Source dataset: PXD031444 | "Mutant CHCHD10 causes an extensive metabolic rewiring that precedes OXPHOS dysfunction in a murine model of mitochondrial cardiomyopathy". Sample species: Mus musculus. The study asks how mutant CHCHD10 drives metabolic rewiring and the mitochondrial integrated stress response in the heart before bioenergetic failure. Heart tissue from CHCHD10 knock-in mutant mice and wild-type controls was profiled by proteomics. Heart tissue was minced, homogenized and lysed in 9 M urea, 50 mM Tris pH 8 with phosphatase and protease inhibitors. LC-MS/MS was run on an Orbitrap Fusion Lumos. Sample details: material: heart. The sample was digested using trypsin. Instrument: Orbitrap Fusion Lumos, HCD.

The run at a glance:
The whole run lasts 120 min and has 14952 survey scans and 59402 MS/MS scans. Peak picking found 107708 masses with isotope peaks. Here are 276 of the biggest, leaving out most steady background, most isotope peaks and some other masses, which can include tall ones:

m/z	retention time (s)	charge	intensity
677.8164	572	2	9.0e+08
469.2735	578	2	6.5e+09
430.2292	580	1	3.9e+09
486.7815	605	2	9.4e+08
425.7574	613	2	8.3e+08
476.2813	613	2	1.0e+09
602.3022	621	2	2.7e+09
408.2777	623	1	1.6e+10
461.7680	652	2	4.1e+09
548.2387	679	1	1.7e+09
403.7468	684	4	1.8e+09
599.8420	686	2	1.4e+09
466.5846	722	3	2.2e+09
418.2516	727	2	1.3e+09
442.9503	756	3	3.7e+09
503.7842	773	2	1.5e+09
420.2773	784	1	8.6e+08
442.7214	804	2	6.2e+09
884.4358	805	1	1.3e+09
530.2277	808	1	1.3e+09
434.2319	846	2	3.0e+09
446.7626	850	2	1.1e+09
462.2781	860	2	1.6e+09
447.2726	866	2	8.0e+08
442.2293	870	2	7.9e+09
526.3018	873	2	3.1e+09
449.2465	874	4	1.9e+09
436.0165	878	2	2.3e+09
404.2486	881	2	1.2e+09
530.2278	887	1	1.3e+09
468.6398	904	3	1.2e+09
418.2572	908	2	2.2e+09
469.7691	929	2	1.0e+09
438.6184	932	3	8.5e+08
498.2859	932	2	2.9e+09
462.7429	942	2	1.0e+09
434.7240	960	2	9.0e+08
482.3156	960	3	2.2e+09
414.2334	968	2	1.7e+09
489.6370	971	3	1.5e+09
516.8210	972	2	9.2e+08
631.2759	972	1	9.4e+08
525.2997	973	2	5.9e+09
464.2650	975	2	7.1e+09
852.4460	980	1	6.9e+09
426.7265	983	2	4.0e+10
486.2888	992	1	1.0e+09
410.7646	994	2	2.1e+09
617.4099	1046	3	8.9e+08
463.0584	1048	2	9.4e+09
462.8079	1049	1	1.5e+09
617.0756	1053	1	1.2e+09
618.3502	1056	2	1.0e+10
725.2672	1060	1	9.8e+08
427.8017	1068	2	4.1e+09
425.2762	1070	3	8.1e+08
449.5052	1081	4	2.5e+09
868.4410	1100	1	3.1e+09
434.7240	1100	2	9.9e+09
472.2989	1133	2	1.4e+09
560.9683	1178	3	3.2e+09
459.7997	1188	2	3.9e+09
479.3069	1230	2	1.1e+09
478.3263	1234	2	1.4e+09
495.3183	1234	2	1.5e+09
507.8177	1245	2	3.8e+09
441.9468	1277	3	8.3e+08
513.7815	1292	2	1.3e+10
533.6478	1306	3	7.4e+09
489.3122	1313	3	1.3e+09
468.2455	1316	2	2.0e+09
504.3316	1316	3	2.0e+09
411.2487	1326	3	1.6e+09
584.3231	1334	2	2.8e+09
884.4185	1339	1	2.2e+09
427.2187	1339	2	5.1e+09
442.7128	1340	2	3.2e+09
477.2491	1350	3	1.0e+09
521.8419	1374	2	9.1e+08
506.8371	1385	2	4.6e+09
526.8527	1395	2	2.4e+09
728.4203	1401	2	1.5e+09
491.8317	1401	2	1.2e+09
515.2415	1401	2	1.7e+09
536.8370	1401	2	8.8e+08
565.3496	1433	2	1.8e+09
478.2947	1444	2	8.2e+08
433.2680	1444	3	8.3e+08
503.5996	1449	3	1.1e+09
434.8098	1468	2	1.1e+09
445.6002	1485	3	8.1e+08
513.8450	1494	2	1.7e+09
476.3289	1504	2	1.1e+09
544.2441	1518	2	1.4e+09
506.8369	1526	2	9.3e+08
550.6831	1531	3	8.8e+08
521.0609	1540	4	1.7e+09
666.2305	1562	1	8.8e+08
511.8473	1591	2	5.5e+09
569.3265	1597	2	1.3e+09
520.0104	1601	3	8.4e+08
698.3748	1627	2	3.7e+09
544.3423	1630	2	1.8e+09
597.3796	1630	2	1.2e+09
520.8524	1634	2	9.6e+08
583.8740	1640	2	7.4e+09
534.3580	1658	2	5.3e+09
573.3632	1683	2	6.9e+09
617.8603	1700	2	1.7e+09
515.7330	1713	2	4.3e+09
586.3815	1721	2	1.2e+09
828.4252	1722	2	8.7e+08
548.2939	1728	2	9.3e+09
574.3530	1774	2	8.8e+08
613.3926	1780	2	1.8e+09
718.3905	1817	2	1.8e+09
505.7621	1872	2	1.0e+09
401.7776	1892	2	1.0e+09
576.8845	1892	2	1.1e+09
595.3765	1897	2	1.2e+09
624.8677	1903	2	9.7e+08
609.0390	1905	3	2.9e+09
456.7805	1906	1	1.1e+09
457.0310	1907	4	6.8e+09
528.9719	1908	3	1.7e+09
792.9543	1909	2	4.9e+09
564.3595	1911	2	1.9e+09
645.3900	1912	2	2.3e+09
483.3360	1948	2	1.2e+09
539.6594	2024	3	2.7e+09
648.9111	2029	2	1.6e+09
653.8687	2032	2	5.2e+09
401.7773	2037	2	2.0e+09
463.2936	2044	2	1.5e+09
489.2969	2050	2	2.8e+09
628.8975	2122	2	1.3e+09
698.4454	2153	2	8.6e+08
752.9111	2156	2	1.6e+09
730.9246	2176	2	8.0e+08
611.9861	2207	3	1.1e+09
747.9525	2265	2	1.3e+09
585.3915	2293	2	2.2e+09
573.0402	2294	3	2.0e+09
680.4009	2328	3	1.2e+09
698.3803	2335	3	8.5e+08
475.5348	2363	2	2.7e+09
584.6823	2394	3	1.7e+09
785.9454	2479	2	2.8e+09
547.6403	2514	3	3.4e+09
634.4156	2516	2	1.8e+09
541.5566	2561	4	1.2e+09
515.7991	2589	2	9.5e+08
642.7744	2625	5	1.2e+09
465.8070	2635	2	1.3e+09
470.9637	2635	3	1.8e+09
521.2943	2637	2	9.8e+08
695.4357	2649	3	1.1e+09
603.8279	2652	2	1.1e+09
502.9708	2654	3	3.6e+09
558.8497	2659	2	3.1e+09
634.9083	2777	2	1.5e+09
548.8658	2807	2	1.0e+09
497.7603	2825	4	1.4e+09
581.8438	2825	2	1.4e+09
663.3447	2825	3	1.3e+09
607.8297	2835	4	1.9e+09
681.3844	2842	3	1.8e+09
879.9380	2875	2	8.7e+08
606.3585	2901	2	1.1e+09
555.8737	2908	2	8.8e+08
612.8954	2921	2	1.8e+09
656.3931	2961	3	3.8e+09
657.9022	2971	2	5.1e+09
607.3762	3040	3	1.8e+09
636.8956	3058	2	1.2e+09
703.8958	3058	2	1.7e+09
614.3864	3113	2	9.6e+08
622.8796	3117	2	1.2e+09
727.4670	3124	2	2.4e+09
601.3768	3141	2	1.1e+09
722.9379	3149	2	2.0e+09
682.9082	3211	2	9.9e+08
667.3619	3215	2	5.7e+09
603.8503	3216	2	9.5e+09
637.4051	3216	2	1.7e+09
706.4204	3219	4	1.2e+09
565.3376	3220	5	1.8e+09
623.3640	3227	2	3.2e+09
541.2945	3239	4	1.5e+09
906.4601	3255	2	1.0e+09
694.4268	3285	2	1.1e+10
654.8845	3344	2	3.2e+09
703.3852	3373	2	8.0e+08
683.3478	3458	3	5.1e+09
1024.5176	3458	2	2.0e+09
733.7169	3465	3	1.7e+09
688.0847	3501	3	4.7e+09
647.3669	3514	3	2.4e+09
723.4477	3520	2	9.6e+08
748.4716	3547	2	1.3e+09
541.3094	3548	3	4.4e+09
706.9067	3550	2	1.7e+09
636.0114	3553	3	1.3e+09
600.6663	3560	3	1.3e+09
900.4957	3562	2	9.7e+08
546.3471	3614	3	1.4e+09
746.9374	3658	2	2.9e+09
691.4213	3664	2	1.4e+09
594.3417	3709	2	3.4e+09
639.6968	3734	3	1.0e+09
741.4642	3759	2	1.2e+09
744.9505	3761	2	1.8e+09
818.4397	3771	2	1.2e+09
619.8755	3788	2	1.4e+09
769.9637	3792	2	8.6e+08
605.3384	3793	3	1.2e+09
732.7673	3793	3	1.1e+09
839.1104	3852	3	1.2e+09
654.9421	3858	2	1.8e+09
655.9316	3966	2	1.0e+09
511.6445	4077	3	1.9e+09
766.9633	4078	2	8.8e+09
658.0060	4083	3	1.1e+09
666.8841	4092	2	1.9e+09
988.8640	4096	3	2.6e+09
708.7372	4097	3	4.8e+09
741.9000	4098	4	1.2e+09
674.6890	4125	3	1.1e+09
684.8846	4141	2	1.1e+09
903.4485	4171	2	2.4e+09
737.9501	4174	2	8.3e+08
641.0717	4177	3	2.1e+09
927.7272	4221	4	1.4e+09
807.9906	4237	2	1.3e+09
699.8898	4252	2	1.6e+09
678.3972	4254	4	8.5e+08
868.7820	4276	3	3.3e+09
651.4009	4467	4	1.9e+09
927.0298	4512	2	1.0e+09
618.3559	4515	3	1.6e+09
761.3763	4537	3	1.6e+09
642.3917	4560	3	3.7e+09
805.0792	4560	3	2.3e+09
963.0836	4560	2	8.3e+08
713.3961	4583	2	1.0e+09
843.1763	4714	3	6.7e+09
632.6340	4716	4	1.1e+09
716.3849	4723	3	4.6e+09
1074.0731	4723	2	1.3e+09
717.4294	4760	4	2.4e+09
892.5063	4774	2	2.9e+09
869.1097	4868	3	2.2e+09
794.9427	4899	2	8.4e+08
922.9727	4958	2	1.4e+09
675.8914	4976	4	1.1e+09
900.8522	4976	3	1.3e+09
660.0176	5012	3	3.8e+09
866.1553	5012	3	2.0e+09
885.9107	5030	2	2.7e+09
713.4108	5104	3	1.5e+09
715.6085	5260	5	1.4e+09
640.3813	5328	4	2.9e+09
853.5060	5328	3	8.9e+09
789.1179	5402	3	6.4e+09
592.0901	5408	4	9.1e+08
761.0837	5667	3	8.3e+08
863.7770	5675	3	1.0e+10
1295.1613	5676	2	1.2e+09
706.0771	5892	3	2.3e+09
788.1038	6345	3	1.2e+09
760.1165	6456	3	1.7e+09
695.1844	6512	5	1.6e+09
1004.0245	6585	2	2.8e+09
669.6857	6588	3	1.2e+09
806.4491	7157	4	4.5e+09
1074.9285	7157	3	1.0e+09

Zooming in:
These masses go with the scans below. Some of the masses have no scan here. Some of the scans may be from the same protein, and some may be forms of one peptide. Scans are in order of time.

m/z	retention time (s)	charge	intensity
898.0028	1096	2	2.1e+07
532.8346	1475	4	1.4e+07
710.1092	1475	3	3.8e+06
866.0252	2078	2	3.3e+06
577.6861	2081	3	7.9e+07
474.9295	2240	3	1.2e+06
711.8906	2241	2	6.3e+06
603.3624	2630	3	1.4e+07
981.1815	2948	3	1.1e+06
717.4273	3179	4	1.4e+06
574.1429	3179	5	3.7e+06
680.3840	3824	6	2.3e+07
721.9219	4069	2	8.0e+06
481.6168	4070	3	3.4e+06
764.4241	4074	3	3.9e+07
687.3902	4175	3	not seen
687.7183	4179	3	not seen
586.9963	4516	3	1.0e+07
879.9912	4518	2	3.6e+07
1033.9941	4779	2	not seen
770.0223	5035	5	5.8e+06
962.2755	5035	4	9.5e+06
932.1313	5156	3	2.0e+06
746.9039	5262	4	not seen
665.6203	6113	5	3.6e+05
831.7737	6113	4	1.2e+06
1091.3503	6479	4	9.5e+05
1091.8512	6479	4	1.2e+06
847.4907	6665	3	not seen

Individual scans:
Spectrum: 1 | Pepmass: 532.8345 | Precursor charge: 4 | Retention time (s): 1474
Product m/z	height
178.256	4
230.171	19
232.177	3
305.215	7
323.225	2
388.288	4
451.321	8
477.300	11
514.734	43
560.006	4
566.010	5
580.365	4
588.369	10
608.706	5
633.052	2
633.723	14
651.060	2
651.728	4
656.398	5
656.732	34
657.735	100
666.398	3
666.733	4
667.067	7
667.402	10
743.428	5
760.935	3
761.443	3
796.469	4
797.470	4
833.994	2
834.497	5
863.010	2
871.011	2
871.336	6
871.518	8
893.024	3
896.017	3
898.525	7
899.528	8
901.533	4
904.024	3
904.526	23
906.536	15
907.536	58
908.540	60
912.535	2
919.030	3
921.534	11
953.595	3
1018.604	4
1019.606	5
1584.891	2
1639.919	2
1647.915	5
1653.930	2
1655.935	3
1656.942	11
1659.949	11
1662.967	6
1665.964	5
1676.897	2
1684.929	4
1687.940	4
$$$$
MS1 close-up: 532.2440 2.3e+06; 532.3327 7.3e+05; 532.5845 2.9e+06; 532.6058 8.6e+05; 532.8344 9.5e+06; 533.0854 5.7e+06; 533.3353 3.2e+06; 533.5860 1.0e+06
Candidate peptides: {"[+304.2071]-TK[+304.2071]DK[+304.2071]YEK[+304.2071]": "90%"}
Protein: Protein kinase C and casein kinase substrate in neurons protein 2 (Pacsin2, Q9WVE8)
Annotated peaks: b3^2 477.300, y4^2 588.369, y1 451.321, whole tag 305.215, y3 743.428, y2 580.365, b6^3 560.006, b3 953.595

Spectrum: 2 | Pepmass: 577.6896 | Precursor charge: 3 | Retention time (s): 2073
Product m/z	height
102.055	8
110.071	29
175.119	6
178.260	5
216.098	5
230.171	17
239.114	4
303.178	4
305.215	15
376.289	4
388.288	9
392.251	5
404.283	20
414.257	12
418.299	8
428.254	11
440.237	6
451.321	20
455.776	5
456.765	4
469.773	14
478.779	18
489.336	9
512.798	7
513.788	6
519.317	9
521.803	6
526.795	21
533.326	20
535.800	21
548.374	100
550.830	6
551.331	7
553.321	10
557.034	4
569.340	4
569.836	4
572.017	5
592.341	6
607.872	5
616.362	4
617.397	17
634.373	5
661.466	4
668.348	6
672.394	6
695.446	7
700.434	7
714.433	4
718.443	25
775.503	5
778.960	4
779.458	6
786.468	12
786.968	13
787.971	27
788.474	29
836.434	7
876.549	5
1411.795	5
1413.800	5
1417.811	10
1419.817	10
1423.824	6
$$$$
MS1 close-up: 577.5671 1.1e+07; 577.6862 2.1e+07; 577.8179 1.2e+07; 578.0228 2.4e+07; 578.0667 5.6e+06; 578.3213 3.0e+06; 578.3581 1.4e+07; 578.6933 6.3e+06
Candidate peptides: {"[+304.2071]-LAQTHTNIPK[+304.2071]": "90%"}
Protein: Dipeptidase 1 (Dpep1, P31428)
Annotated peaks: y2 548.374, imm. H 110.071, b4 718.443, b7^2 535.800, b7-H2O^2 526.795, y1 451.321, b6^2 478.779, b3 617.397, whole tag 305.215, b6-H2O^2 469.773, b5^2 428.254, b2 489.336, b1 418.299, b4-H2O 700.434, b8^2 592.341, y5 876.549, y4 775.503, internal TN 216.098, internal TH 239.114

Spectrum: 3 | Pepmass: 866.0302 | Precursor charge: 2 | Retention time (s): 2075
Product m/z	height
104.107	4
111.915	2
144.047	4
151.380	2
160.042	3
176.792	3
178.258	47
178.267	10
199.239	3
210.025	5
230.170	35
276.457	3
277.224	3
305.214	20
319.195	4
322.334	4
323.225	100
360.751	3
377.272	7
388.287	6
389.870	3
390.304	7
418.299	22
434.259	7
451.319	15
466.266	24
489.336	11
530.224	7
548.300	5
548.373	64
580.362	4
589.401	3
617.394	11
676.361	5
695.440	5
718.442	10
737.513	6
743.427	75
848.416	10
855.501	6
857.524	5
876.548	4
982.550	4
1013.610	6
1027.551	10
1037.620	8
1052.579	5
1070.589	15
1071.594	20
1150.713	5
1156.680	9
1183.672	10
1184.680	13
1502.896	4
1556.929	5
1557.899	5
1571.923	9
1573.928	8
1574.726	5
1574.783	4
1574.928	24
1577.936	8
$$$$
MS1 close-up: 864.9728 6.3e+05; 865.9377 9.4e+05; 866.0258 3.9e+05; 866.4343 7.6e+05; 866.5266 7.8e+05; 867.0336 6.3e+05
Same neutral mass as scan 2, in a different charge state and at about the same time. Recurring here: that scan's b1, b2, b3, b4, y1, y2 and y5.
Candidate peptides: {"[+304.2071]-LAQTHTNIPK[+304.2071]": "90%"}
Protein: Dipeptidase 1 (Dpep1, P31428)
Annotated peaks: y2 548.373, b1 418.299, whole tag 305.214, y1 451.319, b7 1070.589, b8 13C 1184.680, b2 489.336, b3 617.394, b8 1183.672, b4 718.442, a1 390.304, b5 855.501, y6 1013.610, b7-H2O 1052.579, y5 876.548, a3 589.401

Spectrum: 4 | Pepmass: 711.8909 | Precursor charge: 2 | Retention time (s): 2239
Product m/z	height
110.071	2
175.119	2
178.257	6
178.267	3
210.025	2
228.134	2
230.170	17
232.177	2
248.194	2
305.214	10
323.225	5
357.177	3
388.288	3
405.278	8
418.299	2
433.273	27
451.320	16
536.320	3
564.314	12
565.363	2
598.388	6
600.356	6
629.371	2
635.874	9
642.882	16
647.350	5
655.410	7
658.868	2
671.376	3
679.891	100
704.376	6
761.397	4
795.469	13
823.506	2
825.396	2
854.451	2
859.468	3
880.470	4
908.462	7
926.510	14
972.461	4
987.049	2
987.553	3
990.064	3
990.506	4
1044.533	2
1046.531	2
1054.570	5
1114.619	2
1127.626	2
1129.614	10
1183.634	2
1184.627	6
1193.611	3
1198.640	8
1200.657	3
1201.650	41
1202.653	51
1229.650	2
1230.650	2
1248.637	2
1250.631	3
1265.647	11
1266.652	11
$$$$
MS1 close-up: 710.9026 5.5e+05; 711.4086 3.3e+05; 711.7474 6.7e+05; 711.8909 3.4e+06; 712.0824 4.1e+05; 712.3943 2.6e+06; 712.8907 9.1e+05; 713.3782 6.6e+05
Candidate peptides: {"[+304.2071]-QMM[+15.9949]GGFK[+304.2071]": "99%"}
Protein: Protein kinase C and casein kinase substrate in neurons protein 2 (Pacsin2, Q9WVE8)
Annotated peaks: prec-CH4SO^2 679.891, b1 433.273, y1 451.320, y6-CH4SO 926.510, y5-CH4SO 795.469, b2 564.314, whole tag 305.214, a1 405.278, b6-CH4SO 908.462, y3 655.410, b4-CH4SO 704.376, y2 598.388, b3-CH4SO 647.350, b5-CH4SO 761.397, y6 990.506, b6 972.461, a2 536.320, y5 859.468, b5 825.396

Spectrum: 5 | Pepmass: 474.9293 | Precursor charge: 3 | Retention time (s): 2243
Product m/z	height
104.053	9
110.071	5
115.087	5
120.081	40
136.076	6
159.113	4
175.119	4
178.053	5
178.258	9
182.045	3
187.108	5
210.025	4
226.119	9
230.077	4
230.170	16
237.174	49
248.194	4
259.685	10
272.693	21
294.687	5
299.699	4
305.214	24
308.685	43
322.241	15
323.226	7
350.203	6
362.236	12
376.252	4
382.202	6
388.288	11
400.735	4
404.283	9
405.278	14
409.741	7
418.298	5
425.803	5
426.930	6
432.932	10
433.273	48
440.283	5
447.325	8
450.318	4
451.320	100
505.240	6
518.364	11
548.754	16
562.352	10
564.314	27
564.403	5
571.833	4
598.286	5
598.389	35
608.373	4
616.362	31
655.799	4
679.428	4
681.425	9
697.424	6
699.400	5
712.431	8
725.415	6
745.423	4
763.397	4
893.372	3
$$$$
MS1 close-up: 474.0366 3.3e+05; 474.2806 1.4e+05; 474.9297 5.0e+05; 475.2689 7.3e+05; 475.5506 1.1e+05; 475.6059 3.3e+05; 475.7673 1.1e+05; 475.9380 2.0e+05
The same neutral mass as scan 4, at another charge and at about the same time. Recurring here: that scan's b1, b2, y1 and y2.
Candidate peptides: {"[+304.2071]-QMM[+15.9949]GGFK[+304.2071]": "95%"}
Protein: Protein kinase C and casein kinase substrate in neurons protein 2 (Pacsin2, Q9WVE8)
Annotated peaks: y1 451.320, b1 433.273, imm. F 120.081, y2 598.389, b2 564.314, whole tag 305.214, a1 405.278, imm. M 104.053, y4 712.431, y2^2 299.699

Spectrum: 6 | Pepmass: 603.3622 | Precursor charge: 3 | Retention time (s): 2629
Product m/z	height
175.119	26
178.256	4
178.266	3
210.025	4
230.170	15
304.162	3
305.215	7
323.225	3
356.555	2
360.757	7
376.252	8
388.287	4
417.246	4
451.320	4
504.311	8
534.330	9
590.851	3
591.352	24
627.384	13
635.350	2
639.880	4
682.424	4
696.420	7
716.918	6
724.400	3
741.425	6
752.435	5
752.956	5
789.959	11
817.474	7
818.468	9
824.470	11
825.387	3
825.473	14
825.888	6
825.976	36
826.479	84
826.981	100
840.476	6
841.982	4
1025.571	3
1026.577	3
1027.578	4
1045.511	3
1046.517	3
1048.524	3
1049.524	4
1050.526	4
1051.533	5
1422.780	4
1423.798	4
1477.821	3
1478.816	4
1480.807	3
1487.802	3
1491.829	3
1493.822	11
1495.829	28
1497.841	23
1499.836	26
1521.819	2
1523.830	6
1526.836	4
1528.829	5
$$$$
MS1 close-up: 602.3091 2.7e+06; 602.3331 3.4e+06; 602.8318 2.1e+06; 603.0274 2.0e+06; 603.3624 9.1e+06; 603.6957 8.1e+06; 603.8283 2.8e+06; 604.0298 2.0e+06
Candidate peptides: {"[+304.2071]-AQMK[+304.2071]NPILER": "99%"}
Protein: Syntaxin-binding protein 1 (Stxbp1, O08599)
Annotated peaks: y1 175.119, b5^2 591.352, y5 627.384, b4^2 534.330, b2 504.311, b1 376.252, b7^2 696.420, whole tag 305.215, y6 741.425, y9^2 716.918, b8^2 752.956, y3 417.246, b6^2 639.880, y6-NH3 724.400, y2 304.162, b3 635.350

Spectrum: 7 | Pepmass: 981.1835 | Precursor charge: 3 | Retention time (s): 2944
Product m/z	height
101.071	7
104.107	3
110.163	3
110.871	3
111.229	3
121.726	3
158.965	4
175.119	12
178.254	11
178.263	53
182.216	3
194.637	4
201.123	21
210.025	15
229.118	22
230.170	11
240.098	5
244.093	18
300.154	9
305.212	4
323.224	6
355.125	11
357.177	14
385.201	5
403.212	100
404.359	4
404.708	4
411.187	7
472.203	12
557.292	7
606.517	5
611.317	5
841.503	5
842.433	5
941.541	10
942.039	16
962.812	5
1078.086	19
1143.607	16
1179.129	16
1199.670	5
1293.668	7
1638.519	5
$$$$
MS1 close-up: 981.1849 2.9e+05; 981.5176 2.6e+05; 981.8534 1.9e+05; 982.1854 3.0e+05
Candidate peptides: {"VEQDLAMGTDAEGEK[+304.2071]IK[+304.2071]DPMR": "99%"}
Protein: Syntaxin-binding protein 1 (Stxbp1, O08599)
Annotated peaks: y3 403.212, b2 229.118, a2 201.123, y14^2 1078.086, internal QD 244.093, y16^2 1179.129, y11^2 13C 942.039, y15^2 1143.607, b3 357.177, y1 175.119, b4 472.203, y11^2 941.541, internal DLA 300.154, imm. Q 101.071, y9^2 841.503, y3-H2O 385.201, whole tag 305.212

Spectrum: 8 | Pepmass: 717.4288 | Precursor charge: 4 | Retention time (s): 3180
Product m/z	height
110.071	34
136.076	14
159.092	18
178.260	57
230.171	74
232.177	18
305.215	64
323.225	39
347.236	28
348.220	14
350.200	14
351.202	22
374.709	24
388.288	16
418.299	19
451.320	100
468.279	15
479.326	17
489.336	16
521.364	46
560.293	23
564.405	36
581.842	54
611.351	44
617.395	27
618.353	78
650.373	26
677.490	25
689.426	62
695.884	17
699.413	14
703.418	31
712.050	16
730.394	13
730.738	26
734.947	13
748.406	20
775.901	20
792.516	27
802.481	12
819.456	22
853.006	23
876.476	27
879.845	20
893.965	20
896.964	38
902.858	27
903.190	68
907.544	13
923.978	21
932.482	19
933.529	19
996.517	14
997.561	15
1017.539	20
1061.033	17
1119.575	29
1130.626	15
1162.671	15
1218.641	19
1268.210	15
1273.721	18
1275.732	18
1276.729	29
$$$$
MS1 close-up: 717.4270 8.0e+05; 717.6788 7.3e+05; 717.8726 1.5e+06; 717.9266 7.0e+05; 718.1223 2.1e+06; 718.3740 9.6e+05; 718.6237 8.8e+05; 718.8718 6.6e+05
Candidate peptides: {"[+304.2071]-YFK[+304.2071]DHVEK[+304.2071]DDIIK[+304.2071]": "99%"}
Protein: Kelch-like protein 41 (Klhl41, A2AUC9)
Annotated peaks: y1 451.320, whole tag 305.215, b4^2 581.842, y2 564.405, imm. H 110.071, y4 792.516, b10^3 730.738, b5^2 650.373, y3 677.490, y9^2 853.006, b1 468.279, b4 1162.671, imm. Y 136.076, y7^2 734.947, y5 907.544

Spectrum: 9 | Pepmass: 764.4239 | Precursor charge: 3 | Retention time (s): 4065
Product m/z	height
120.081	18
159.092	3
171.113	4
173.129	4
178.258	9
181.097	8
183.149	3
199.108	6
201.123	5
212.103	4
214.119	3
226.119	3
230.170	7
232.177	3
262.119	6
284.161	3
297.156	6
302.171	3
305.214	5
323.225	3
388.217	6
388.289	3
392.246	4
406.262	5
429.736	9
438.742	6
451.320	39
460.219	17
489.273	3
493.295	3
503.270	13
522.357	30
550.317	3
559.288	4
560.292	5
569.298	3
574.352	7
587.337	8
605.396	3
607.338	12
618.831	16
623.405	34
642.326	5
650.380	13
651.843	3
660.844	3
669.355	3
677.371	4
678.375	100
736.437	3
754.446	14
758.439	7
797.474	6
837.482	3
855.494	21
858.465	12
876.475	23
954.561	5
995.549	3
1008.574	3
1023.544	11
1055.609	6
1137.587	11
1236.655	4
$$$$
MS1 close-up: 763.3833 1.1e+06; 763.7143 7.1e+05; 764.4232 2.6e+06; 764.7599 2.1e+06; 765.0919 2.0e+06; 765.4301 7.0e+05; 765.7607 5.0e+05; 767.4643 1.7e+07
Candidate peptides: {"[+304.2071]-STGGAPTFNVTVTMTAK[+304.2071]": "99%"}
Protein: Profilin-1 (Pfn1, P62962)
Annotated peaks: b5 678.375, y1 451.320, y3 623.405, y2 522.357, b7 876.475, y5 855.494, imm. F 120.081, internal PTFN 460.219, y4 754.446, a5 650.380, b7-H2O 858.465, b4 607.338, b9 1137.587, b8 1023.544, internal PT-H2O 181.097, internal FN 262.119, internal PT 199.108, y7 1055.609, whole tag 305.214, y6 954.561, internal VT 201.123, internal PTFNV 559.288, internal VT-CO 173.129, internal PT-CO 171.113, b10 1236.655, b1 392.246, y5-H2O 837.482, b3 550.317, internal TVT-H2O 284.161, internal GAP 226.119, internal NV 214.119, internal TVT 302.171, b2 493.295, y3-H2O 605.396, a8 995.549, y4-H2O 736.437

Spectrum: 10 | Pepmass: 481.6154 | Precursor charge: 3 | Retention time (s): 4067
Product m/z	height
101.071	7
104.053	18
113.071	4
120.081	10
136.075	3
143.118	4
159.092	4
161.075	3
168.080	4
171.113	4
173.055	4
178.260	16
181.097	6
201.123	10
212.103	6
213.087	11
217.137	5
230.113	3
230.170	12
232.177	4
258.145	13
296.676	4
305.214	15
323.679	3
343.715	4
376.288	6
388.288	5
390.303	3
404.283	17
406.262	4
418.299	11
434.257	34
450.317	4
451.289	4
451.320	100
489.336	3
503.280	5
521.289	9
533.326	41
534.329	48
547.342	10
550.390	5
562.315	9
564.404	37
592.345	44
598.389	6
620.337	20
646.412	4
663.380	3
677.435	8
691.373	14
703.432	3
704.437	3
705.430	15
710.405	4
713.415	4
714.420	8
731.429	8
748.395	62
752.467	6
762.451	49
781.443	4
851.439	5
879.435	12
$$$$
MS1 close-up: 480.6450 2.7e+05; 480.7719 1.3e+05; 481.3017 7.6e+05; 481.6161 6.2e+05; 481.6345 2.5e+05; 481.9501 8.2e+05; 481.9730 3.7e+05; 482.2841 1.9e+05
Candidate peptides: {"[+304.2071]-EWAGMLK[+304.2071]": "99%"}
Protein: Kelch-like protein 41 (Klhl41, A2AUC9)
Annotated peaks: y1 451.320, b4 748.395, a2 592.345, y2 564.404, b1 434.257, b2 620.337, imm. M 104.053, whole tag 305.214, b3 691.373, b5 879.435, y3-H2O 677.435, y4 752.467, a5 851.439, imm. W 159.092, a1 406.262, a3 663.380

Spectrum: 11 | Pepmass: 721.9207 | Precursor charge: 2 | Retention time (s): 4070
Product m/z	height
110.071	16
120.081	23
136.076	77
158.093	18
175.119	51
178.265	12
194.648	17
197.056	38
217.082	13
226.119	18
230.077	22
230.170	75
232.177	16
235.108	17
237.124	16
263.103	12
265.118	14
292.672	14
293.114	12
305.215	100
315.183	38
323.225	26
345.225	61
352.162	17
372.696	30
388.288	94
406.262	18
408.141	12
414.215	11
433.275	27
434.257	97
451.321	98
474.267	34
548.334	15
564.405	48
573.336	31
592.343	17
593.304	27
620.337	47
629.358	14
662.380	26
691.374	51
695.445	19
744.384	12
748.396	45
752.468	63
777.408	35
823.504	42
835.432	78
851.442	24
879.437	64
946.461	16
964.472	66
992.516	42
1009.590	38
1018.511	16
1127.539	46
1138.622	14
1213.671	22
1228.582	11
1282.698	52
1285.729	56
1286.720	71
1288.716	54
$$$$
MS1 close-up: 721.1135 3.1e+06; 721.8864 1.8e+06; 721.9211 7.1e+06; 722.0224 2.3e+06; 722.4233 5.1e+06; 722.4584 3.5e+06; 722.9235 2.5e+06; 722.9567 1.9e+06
Same neutral mass as scan 10, at another charge and at about the same time. The peaks in common include scan 10's b1, b2, b3, b4, b5, y1, y2 and y4.
Candidate peptides: {"[+304.2071]-EWAGMLK[+304.2071]": "99%"}
Protein: Kelch-like protein 41 (Klhl41, A2AUC9)
Annotated peaks: whole tag 305.215, y1 451.321, b1 434.257, b5 879.437, y4 752.468, b3 691.374, y2 564.405, b2 620.337, b4 748.396, y5 823.504, b6 992.516, y6 1009.590, a5 851.442, y3 695.445, a1 406.262, a2 592.343

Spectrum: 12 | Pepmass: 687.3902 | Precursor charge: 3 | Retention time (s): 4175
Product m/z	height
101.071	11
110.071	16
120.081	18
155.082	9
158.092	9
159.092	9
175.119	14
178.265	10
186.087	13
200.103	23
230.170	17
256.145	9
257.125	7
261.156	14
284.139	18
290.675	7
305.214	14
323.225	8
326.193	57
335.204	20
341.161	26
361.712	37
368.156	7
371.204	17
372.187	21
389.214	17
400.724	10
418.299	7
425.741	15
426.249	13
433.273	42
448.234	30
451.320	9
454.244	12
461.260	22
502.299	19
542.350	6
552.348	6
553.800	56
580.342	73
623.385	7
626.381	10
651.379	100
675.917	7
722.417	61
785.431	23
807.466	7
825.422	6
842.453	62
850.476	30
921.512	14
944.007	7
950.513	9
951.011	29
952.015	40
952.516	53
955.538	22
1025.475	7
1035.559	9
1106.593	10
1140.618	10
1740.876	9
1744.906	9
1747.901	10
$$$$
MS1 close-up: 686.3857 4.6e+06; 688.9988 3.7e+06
Candidate peptides: {"[+304.2071]-AK[+304.2071]NLSEVFDC[+57.0215]IR": "90%"}
Protein: Kelch-like protein 41 (Klhl41, A2AUC9)
Annotated peaks: y3 448.234, imm. F 120.081, y1 175.119, whole tag 305.214, b6^2 626.381, y1-NH3 158.092, b7^2 675.917, y8 1025.475

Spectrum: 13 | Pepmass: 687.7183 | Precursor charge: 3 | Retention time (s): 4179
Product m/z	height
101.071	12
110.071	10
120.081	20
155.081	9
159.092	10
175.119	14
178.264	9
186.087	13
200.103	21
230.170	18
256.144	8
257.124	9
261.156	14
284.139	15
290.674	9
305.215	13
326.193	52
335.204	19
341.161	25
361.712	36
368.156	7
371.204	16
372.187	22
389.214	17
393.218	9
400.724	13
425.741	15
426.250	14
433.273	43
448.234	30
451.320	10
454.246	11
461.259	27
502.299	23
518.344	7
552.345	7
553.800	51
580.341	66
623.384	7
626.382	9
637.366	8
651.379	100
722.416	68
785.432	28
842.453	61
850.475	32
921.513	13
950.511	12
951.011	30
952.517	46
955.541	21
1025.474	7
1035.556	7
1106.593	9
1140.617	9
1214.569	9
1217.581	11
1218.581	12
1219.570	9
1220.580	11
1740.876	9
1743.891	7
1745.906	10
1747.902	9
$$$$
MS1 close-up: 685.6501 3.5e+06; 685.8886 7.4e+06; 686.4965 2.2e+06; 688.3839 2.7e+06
Candidate peptides: {"[+304.2071]-AK[+304.2071]NLSEVFDC[+57.0215]IR via the M+1 peak": "30%", "something unlisted": "70%"}
Protein: Kelch-like protein 41 (Klhl41, A2AUC9), if the peptide is right
Annotated peaks: y3 448.234, imm. F 120.081, y1 175.119, whole tag 305.215, b6^2 626.382, b4^2 518.344, y8 1025.474

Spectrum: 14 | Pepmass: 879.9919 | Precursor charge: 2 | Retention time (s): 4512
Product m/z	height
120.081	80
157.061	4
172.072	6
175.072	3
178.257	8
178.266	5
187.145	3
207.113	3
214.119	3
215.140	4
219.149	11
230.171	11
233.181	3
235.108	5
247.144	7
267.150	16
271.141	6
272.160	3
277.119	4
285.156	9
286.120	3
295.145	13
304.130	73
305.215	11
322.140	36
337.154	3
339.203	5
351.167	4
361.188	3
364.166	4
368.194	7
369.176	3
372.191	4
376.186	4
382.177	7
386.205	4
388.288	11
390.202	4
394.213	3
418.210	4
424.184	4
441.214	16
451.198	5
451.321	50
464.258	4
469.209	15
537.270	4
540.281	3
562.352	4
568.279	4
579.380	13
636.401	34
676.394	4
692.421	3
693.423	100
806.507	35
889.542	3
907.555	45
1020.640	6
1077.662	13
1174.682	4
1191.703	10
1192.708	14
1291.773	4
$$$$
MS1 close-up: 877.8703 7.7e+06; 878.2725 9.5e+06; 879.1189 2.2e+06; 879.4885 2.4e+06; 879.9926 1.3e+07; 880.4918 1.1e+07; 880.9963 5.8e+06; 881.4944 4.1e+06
Candidate peptides: {"SSFFVNGLTLGGQK[+304.2071]": "99%"}
Protein: Profilin-1 (Pfn1, P62962)
Annotated peaks: y4 693.423, imm. F 120.081, b3-H2O 304.130, y1 451.321, y6 907.555, b3 322.140, y5 806.507, y3 636.401, internal FF-CO 267.150, a4 441.214, b4 469.209, y9 13C 1192.708, y2 579.380, internal FF 295.145, y8 1077.662, whole tag 305.215, internal FV-CO 219.149, y9 1191.703, internal NGL 285.156, internal FV 247.144, internal SFF 382.177, internal VNG 271.141, y7 1020.640, internal NG 172.072, internal SF 235.108, b4-H2O 451.198, y4-NH3 676.394, internal FVNG 418.210, internal NGLT 386.205, y2-NH3 562.352, internal LT 215.140, internal SFF-H2O 364.166, y9-NH3 1174.682, b2-H2O 157.061, b5 568.279, internal VN 214.119, internal FVN 361.188, a5 540.281, internal GLT 272.160, internal LT-CO 187.145, internal FFV 394.213, y6-H2O 889.542, internal SF-CO 207.113, b2 175.072

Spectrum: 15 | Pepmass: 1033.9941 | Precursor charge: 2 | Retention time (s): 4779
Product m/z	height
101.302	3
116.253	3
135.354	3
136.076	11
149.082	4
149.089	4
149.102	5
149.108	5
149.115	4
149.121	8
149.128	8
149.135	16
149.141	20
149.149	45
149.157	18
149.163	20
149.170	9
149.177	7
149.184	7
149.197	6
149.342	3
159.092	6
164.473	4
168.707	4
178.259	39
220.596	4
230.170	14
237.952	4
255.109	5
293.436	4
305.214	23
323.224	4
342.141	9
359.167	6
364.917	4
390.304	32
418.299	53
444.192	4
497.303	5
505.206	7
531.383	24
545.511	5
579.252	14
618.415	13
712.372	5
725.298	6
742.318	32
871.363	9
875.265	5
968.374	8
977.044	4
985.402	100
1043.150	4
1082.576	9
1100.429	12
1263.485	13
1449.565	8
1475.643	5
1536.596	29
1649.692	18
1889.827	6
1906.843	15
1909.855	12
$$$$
Candidate peptides: {"[+304.2071]-LISWYDNEYGYSN[-17.0265]R": "70%", "something unlisted": "30%"}
Protein: Glyceraldehyde-3-phosphate dehydrogenase (Gapdh, P16858), if the peptide is right
Annotated peaks: y8 985.402, b1 418.299, y6 742.318, a1 390.304, y12 1536.596, b2 531.383, whole tag 305.214, y13 1649.692, y5 579.252, b3 618.415, y10 1263.485, y9 1100.429, imm. Y 136.076, b6 1082.576, y3-NH3 342.141, y7 871.363, y8-NH3 968.374, y11 1449.565, y4-NH3 505.206, y3 359.167, imm. W 159.092, y11^2 725.298, y2-NH3 255.109

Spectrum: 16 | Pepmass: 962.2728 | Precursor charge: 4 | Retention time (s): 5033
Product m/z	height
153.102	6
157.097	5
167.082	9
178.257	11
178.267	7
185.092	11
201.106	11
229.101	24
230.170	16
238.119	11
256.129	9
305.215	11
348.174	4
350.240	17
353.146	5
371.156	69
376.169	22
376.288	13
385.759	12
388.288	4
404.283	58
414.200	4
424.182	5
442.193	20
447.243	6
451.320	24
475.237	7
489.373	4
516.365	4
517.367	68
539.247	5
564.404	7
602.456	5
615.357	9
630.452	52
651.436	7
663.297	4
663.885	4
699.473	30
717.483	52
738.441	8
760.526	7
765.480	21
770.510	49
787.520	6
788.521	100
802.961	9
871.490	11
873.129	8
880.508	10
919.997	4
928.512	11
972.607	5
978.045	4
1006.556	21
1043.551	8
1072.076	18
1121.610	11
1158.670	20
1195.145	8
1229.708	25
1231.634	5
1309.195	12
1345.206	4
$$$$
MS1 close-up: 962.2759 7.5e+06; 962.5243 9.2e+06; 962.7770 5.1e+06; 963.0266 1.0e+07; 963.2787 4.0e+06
Candidate peptides: {"[+304.2071]-VIISAPSADAPMFVMGVNHEK[+304.2071]YDNSLK[+304.2071]": "99%"}
Protein: Glyceraldehyde-3-phosphate dehydrogenase (Gapdh, P16858)
Annotated peaks: b5 788.521, internal PSAD 371.156, b2 517.367, b1 404.283, b4 717.483, b3 630.452, b5-H2O 770.510, b4-H2O 699.473, b10 1229.708, y1 451.320, internal PM 229.101, internal PMF 376.169, y12^2 1006.556, y4 765.480, internal PSADA 442.193, b9 1158.670, y13^2 1072.076, a1 376.288, y17^2 1309.195, internal SAP-H2O 238.119, internal PM-CO 201.106, whole tag 305.215, y10^2 928.512, y9^2 871.490, internal PS 185.092, y5 880.508, y8^2 802.961, internal PS-H2O 167.082, internal SAP 256.129, y15^2 1195.145, y17^3 873.129, y7^2 738.441, a5 760.526, internal PMFV 475.237, y3 651.436, y2 564.404, internal GV 157.097, a3 602.456, internal PSADAP 539.247, b7 972.607, y11^2 978.045, internal PMFVMG 663.297, y10-NH3^2 919.997, a2 489.373

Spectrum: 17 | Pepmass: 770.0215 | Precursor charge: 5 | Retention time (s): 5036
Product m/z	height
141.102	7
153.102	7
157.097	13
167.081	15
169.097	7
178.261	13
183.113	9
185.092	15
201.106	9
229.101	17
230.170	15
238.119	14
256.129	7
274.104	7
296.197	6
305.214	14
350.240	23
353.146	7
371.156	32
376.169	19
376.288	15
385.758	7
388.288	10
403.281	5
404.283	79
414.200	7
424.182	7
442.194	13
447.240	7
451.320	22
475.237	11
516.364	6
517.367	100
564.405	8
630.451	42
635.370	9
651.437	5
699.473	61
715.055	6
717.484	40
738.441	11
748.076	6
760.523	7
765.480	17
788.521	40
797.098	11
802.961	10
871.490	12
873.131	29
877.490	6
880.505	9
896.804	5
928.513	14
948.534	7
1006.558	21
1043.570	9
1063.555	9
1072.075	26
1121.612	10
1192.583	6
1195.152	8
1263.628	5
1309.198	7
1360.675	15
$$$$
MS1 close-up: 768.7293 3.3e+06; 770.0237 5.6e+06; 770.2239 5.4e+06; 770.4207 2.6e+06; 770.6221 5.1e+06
The same neutral mass as scan 16, in a different charge state and at about the same time. The peaks in common include that scan's y8^2, y9^2, y10^2, y12^2, y13^2, y15^2, y17^2 and y17^3.
Candidate peptides: {"[+304.2071]-VIISAPSADAPMFVMGVNHEK[+304.2071]YDNSLK[+304.2071]": "99%"}
Protein: Glyceraldehyde-3-phosphate dehydrogenase (Gapdh, P16858)
Annotated peaks: b2 517.367, b1 404.283, b4-H2O 699.473, b3 630.451, b5 788.521, b4 717.484, internal PSAD 371.156, y17^3 873.131, y13^2 1072.075, y1 451.320, y12^2 1006.558, internal PMF 376.169, internal PM 229.101, y4 765.480, internal PS-H2O 167.081, a1 376.288, internal PS 185.092, whole tag 305.214, internal SAP-H2O 238.119, y10^2 928.513, internal GV 157.097, internal PSADA 442.194, y9^2 871.490, y7^2 738.441, y15^3 797.098, internal PMFV 475.237, y14^2 1121.612, y8^2 802.961, y6 1043.570, y13-NH3^2 1063.555, internal PM-CO 201.106, y5 880.505, y2 564.405, y15^2 1195.152, internal AP-CO 141.102, internal SAD 274.104, a5 760.523, y17^2 1309.198, internal AP 169.097, internal SAP 256.129, y14^3 748.076, y13^3 715.055, y18^3 896.804, y3 651.437

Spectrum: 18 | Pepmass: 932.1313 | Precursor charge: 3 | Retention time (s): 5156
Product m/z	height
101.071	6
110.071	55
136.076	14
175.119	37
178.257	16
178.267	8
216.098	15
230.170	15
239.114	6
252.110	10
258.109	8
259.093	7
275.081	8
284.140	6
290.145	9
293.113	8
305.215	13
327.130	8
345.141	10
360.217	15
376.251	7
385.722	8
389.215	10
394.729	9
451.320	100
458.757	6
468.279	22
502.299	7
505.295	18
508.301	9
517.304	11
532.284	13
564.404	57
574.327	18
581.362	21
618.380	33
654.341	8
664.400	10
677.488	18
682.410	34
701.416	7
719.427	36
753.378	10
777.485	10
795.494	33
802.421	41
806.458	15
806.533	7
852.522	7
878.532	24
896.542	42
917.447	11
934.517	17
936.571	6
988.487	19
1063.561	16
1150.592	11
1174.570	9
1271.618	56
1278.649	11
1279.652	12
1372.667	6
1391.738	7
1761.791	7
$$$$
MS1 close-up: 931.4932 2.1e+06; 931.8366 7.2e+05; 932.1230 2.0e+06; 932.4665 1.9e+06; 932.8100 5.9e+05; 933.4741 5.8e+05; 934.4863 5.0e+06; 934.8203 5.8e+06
Candidate peptides: {"[+304.2071]-YLTLTHNC[+57.0215]NTPWADNWLVDR via the M+1 peak": "95%"}
Protein: Dipeptidase 1 (Dpep1, P31428)
Annotated peaks: y10 1271.618, imm. H 110.071, b5 896.542, y6 802.421, y1 175.119, b3 682.410, b4 795.494, b5-H2O 878.532, b1 468.279, b2 581.362, y8 988.487, b7^2 574.327, internal NT 216.098, imm. Y 136.076, whole tag 305.215, b6^2 517.304, y7 917.447, internal HN 252.110, b4-H2O 777.485, b3-H2O 664.400, y3 389.215, b10-NH3^2 753.378, b6-H2O^2 508.301, y2 290.145, y9 1174.570, internal NC[+57.0215] 275.081, b8^2 654.341, y4 502.299, internal TH 239.114, internal PW 284.140, y11 1372.667

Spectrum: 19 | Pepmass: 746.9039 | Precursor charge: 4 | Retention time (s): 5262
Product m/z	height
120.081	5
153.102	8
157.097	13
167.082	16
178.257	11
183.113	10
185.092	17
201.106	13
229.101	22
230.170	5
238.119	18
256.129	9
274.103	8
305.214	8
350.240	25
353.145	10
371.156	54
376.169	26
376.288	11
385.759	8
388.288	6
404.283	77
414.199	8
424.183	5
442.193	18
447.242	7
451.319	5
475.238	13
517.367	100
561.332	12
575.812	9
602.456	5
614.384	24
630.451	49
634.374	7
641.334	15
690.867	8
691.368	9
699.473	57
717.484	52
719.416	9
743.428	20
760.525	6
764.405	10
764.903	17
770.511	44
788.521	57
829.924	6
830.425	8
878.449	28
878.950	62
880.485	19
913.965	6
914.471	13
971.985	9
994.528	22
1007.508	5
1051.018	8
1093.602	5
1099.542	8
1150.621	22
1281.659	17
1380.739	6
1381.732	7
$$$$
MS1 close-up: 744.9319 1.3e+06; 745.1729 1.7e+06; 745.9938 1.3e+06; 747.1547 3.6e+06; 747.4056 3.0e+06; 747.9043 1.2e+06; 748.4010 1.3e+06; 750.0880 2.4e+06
Compared with scan 16, this peptide measures about 861.48 Da lighter. Shared peaks include scan 16's b1, b2, b3, b4 and b5. Shifted by that mass, divided by the ion's charge: scan 16's y12^2 to 575.812 (y7^2 here), y13^2 to 641.334 (y8^2 here), y15^2 to 764.405 (y10^2 here), y17^2 to 878.449 (y12^2 here).
Candidate peptides: {"[+304.2071]-VIISAPSADAPMFVMGVNHEK[+304.2071]Y": "99%"}
Protein: Glyceraldehyde-3-phosphate dehydrogenase (Gapdh, P16858)
Annotated peaks: b2 517.367, b1 404.283, b4-H2O 699.473, b5 788.521, internal PSAD 371.156, b4 717.484, b3 630.451, b5-H2O 770.511, y12^2 878.449, internal PMF 376.169, y2 614.384, y7 1150.621, internal PM 229.101, y5 994.528, y3 743.428, y4 880.485, internal PSADA 442.193, internal SAP-H2O 238.119, y8 1281.659, y10^2 13C 764.903, internal PS 185.092, internal PS-H2O 167.082, y8^2 641.334, y13^2 13C 914.471, internal GV 157.097, internal PM-CO 201.106, internal PMFV 475.238, a1 376.288, y10^2 764.405, internal SAP 256.129, y7^2 575.812, y9^2 13C 691.368, whole tag 305.214, y11^2 13C 830.425, internal SAD 274.103, y9^2 690.867, y9 13C 1381.732, y13^2 913.965, a5 760.525, y9 1380.739, y11^2 829.924, y6 1093.602, imm. F 120.081, a3 602.456

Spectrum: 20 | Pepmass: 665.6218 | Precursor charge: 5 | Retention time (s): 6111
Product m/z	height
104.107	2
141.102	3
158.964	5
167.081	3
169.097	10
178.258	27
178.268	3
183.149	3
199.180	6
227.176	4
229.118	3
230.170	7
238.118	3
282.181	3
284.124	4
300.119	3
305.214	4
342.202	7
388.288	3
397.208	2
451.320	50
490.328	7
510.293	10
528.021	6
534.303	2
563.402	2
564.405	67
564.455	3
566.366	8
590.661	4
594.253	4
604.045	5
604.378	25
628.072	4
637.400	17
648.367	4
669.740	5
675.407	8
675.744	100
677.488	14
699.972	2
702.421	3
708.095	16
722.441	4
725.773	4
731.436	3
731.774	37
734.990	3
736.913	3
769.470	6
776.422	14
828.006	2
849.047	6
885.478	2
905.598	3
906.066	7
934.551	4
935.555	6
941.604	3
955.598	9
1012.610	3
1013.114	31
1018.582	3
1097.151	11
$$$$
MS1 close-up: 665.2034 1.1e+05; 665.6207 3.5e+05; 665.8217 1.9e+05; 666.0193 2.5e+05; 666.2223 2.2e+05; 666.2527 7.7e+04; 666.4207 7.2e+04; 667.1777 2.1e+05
Candidate peptides: {"[+304.2071]-K[+304.2071]K[+304.2071]EVALDNVDPAILDLIIK[+304.2071]": "95%"}
Protein: Kelch-like protein 41 (Klhl41, A2AUC9)
Annotated peaks: b10^3 675.744, y2 564.405, y1 451.320, b12^3 731.774, b10^2 1013.114, b8^3 604.378, b9^3 637.400, b11^3 708.095, y3 677.488, b12^2 1097.151, internal PAILD 510.293, internal PA 169.097, b9^2 955.598, b7^3 566.366, b5^3 490.328, b8^2 906.066, internal ILD 342.202, internal IL-CO 199.180, b7^2 849.047, b13^3 769.470, b6^3 528.021, internal DPA 284.124, internal IL 227.176, whole tag 305.214, internal PA-CO 141.102, b5^2 734.990, internal PAI 282.181, internal EV 229.118, y5 905.598, internal DPAI 397.208

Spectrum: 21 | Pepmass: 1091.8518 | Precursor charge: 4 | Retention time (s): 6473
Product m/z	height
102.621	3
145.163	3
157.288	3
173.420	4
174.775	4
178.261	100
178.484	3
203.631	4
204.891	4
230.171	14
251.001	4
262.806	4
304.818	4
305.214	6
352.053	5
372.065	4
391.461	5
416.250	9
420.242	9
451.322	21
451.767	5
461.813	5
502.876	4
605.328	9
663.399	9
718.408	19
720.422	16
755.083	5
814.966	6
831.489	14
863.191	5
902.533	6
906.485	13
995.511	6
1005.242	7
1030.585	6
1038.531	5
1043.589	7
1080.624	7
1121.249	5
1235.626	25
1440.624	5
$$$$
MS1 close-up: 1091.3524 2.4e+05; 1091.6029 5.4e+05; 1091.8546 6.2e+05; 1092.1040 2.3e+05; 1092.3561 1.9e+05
Candidate peptides: {"[+304.2071]-DNALLAQLIQDK[+304.2071]LDAYK[+304.2071]ADDPTMGEGPDK[+304.2071] via the M+2 peak": "90%"}
Protein: Syntaxin-binding protein 1 (Stxbp1, O08599)
Annotated peaks: y9 1235.626, y1 451.322, b4 718.408, y4 720.422, b5 831.489, y6 906.485, y3 663.399, b1 420.242, b14^2 1080.624, b6 902.533, whole tag 305.214, b7 1030.585

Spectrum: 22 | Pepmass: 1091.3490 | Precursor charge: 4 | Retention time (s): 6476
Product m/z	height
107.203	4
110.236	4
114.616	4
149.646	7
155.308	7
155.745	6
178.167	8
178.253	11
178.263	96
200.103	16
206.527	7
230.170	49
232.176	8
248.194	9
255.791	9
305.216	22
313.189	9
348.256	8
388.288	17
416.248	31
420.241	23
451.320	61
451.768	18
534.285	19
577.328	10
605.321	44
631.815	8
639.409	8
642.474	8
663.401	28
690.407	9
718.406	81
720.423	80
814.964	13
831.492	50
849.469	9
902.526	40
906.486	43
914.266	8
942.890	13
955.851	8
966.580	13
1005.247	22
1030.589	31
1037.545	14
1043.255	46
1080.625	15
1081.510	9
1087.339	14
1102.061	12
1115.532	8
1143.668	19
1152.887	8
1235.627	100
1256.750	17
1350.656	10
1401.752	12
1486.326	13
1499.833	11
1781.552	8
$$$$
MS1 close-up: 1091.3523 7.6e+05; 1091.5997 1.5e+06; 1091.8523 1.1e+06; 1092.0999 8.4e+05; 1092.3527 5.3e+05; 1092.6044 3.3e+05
Candidate peptides: {"[+304.2071]-DNALLAQLIQDK[+304.2071]LDAYK[+304.2071]ADDPTMGEGPDK[+304.2071]": "99%"}
Protein: Syntaxin-binding protein 1 (Stxbp1, O08599)
Annotated peaks: y9 1235.627, b4 718.406, y4 720.423, y1 451.320, b5 831.492, b20^3 1043.255, b3 605.321, y6 906.486, b6 902.526, b7 1030.589, y3 663.401, b1 420.241, whole tag 305.216, b2 534.285, b8 1143.668, b9 1256.750, internal AQ 200.103, b14^2 1080.625, b12^2 966.580, b17^3 942.890, y15^2 1102.061, b11 1499.833, a3 577.328, y10 1350.656, a4 690.407, y5 849.469, internal LAQ 313.189

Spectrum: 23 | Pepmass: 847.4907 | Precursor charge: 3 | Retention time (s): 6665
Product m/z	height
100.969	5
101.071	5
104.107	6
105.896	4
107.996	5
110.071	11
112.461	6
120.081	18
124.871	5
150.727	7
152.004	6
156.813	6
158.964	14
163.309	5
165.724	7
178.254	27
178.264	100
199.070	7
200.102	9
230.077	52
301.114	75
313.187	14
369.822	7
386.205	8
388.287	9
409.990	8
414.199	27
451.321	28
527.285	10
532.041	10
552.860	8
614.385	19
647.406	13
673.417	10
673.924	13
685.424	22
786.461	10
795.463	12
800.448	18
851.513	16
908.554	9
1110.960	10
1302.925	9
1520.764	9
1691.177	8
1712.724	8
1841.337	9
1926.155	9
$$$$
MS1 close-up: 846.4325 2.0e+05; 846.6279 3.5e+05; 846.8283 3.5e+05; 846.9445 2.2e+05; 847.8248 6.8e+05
Candidate peptides: {"DNALLAQLIQDK[+304.2071]LDAYK[+304.2071]": "99%"}
Protein: Syntaxin-binding protein 1 (Stxbp1, O08599)
Annotated peaks: b3 301.114, b2 230.077, y1 451.321, b4 414.199, y3 685.424, y2 614.385, y4 800.448, y9^2 851.513, internal LAQ 313.187, y6^2 13C 673.924, y6^2 673.417, b5 527.285, internal AQ 200.102, a4 386.205, imm. Q 101.071

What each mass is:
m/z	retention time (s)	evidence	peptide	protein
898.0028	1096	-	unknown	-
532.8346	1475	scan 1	[+304.2071]-TK[+304.2071]DK[+304.2071]YEK[+304.2071]	Pacsin2
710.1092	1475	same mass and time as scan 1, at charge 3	[+304.2071]-TK[+304.2071]DK[+304.2071]YEK[+304.2071]	Pacsin2
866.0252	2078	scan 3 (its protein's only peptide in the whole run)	[+304.2071]-LAQTHTNIPK[+304.2071]	Dpep1 (rests on one peptide)
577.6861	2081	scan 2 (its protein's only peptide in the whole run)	[+304.2071]-LAQTHTNIPK[+304.2071]	Dpep1 (rests on one peptide)
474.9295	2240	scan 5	[+304.2071]-QMM[+15.9949]GGFK[+304.2071]	Pacsin2
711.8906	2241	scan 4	[+304.2071]-QMM[+15.9949]GGFK[+304.2071]	Pacsin2
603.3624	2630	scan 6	[+304.2071]-AQMK[+304.2071]NPILER	Stxbp1
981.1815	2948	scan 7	VEQDLAMGTDAEGEK[+304.2071]IK[+304.2071]DPMR	Stxbp1
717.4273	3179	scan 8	[+304.2071]-YFK[+304.2071]DHVEK[+304.2071]DDIIK[+304.2071]	Klhl41
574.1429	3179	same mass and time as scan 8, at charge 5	[+304.2071]-YFK[+304.2071]DHVEK[+304.2071]DDIIK[+304.2071]	Klhl41
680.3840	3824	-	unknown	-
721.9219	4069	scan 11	[+304.2071]-EWAGMLK[+304.2071]	Klhl41
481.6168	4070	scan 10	[+304.2071]-EWAGMLK[+304.2071]	Klhl41
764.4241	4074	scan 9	[+304.2071]-STGGAPTFNVTVTMTAK[+304.2071]	Pfn1
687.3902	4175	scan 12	[+304.2071]-AK[+304.2071]NLSEVFDC[+57.0215]IR	Klhl41
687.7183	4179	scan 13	[+304.2071]-AK[+304.2071]NLSEVFDC[+57.0215]IR via the M+1 peak (only a guess)	Klhl41, if the peptide is right
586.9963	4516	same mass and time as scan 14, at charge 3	SSFFVNGLTLGGQK[+304.2071]	Pfn1
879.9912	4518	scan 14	SSFFVNGLTLGGQK[+304.2071]	Pfn1
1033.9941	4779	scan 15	[+304.2071]-LISWYDNEYGYSN[-17.0265]R (uncertain)	Gapdh, if the peptide is right
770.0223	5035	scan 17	[+304.2071]-VIISAPSADAPMFVMGVNHEK[+304.2071]YDNSLK[+304.2071]	Gapdh
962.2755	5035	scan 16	[+304.2071]-VIISAPSADAPMFVMGVNHEK[+304.2071]YDNSLK[+304.2071]	Gapdh
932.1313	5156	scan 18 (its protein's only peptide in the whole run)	[+304.2071]-YLTLTHNC[+57.0215]NTPWADNWLVDR via the M+1 peak	Dpep1 (rests on one peptide)
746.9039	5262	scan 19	[+304.2071]-VIISAPSADAPMFVMGVNHEK[+304.2071]Y	Gapdh
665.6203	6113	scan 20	[+304.2071]-K[+304.2071]K[+304.2071]EVALDNVDPAILDLIIK[+304.2071]	Klhl41
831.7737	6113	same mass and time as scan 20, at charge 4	[+304.2071]-K[+304.2071]K[+304.2071]EVALDNVDPAILDLIIK[+304.2071]	Klhl41
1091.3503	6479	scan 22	[+304.2071]-DNALLAQLIQDK[+304.2071]LDAYK[+304.2071]ADDPTMGEGPDK[+304.2071]	Stxbp1
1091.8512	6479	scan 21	[+304.2071]-DNALLAQLIQDK[+304.2071]LDAYK[+304.2071]ADDPTMGEGPDK[+304.2071] via the M+2 peak	Stxbp1
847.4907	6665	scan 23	DNALLAQLIQDK[+304.2071]LDAYK[+304.2071]	Stxbp1

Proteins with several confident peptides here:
- Scans 1, 4 and 5: 2 peptides of Protein kinase C and casein kinase substrate in neurons protein 2 (Pacsin2, Q9WVE8). These scans cover residues 123-129 and 204-210 of its 486 residues.
- Scans 2, 3 and 18: 2 peptides of Dipeptidase 1 (Dpep1, P31428). These scans cover residues 61-70 and 163-182 of its 410 residues.
- Scans 6, 7, 21, 22 and 23: 4 peptides of Syntaxin-binding protein 1 (Stxbp1, O08599). These scans cover residues 162-171, 197-225 and 368-388 of its 594 residues.
- Scans 8, 10, 11, 12 and 20: 4 peptides of Kelch-like protein 41 (Klhl41, A2AUC9). These scans cover residues 71-89, 212-223, 231-243 and 577-583 of its 606 residues. Scan 13 may belong here too.
- Scans 9 and 14: 2 peptides of Profilin-1 (Pfn1, P62962). These scans cover residues 57-70 and 92-108 of its 140 residues.
- Scans 16, 17 and 19: 2 peptides of Glyceraldehyde-3-phosphate dehydrogenase (Gapdh, P16858). These scans cover residues 117-143 of its 333 residues. Scan 15 may belong here too.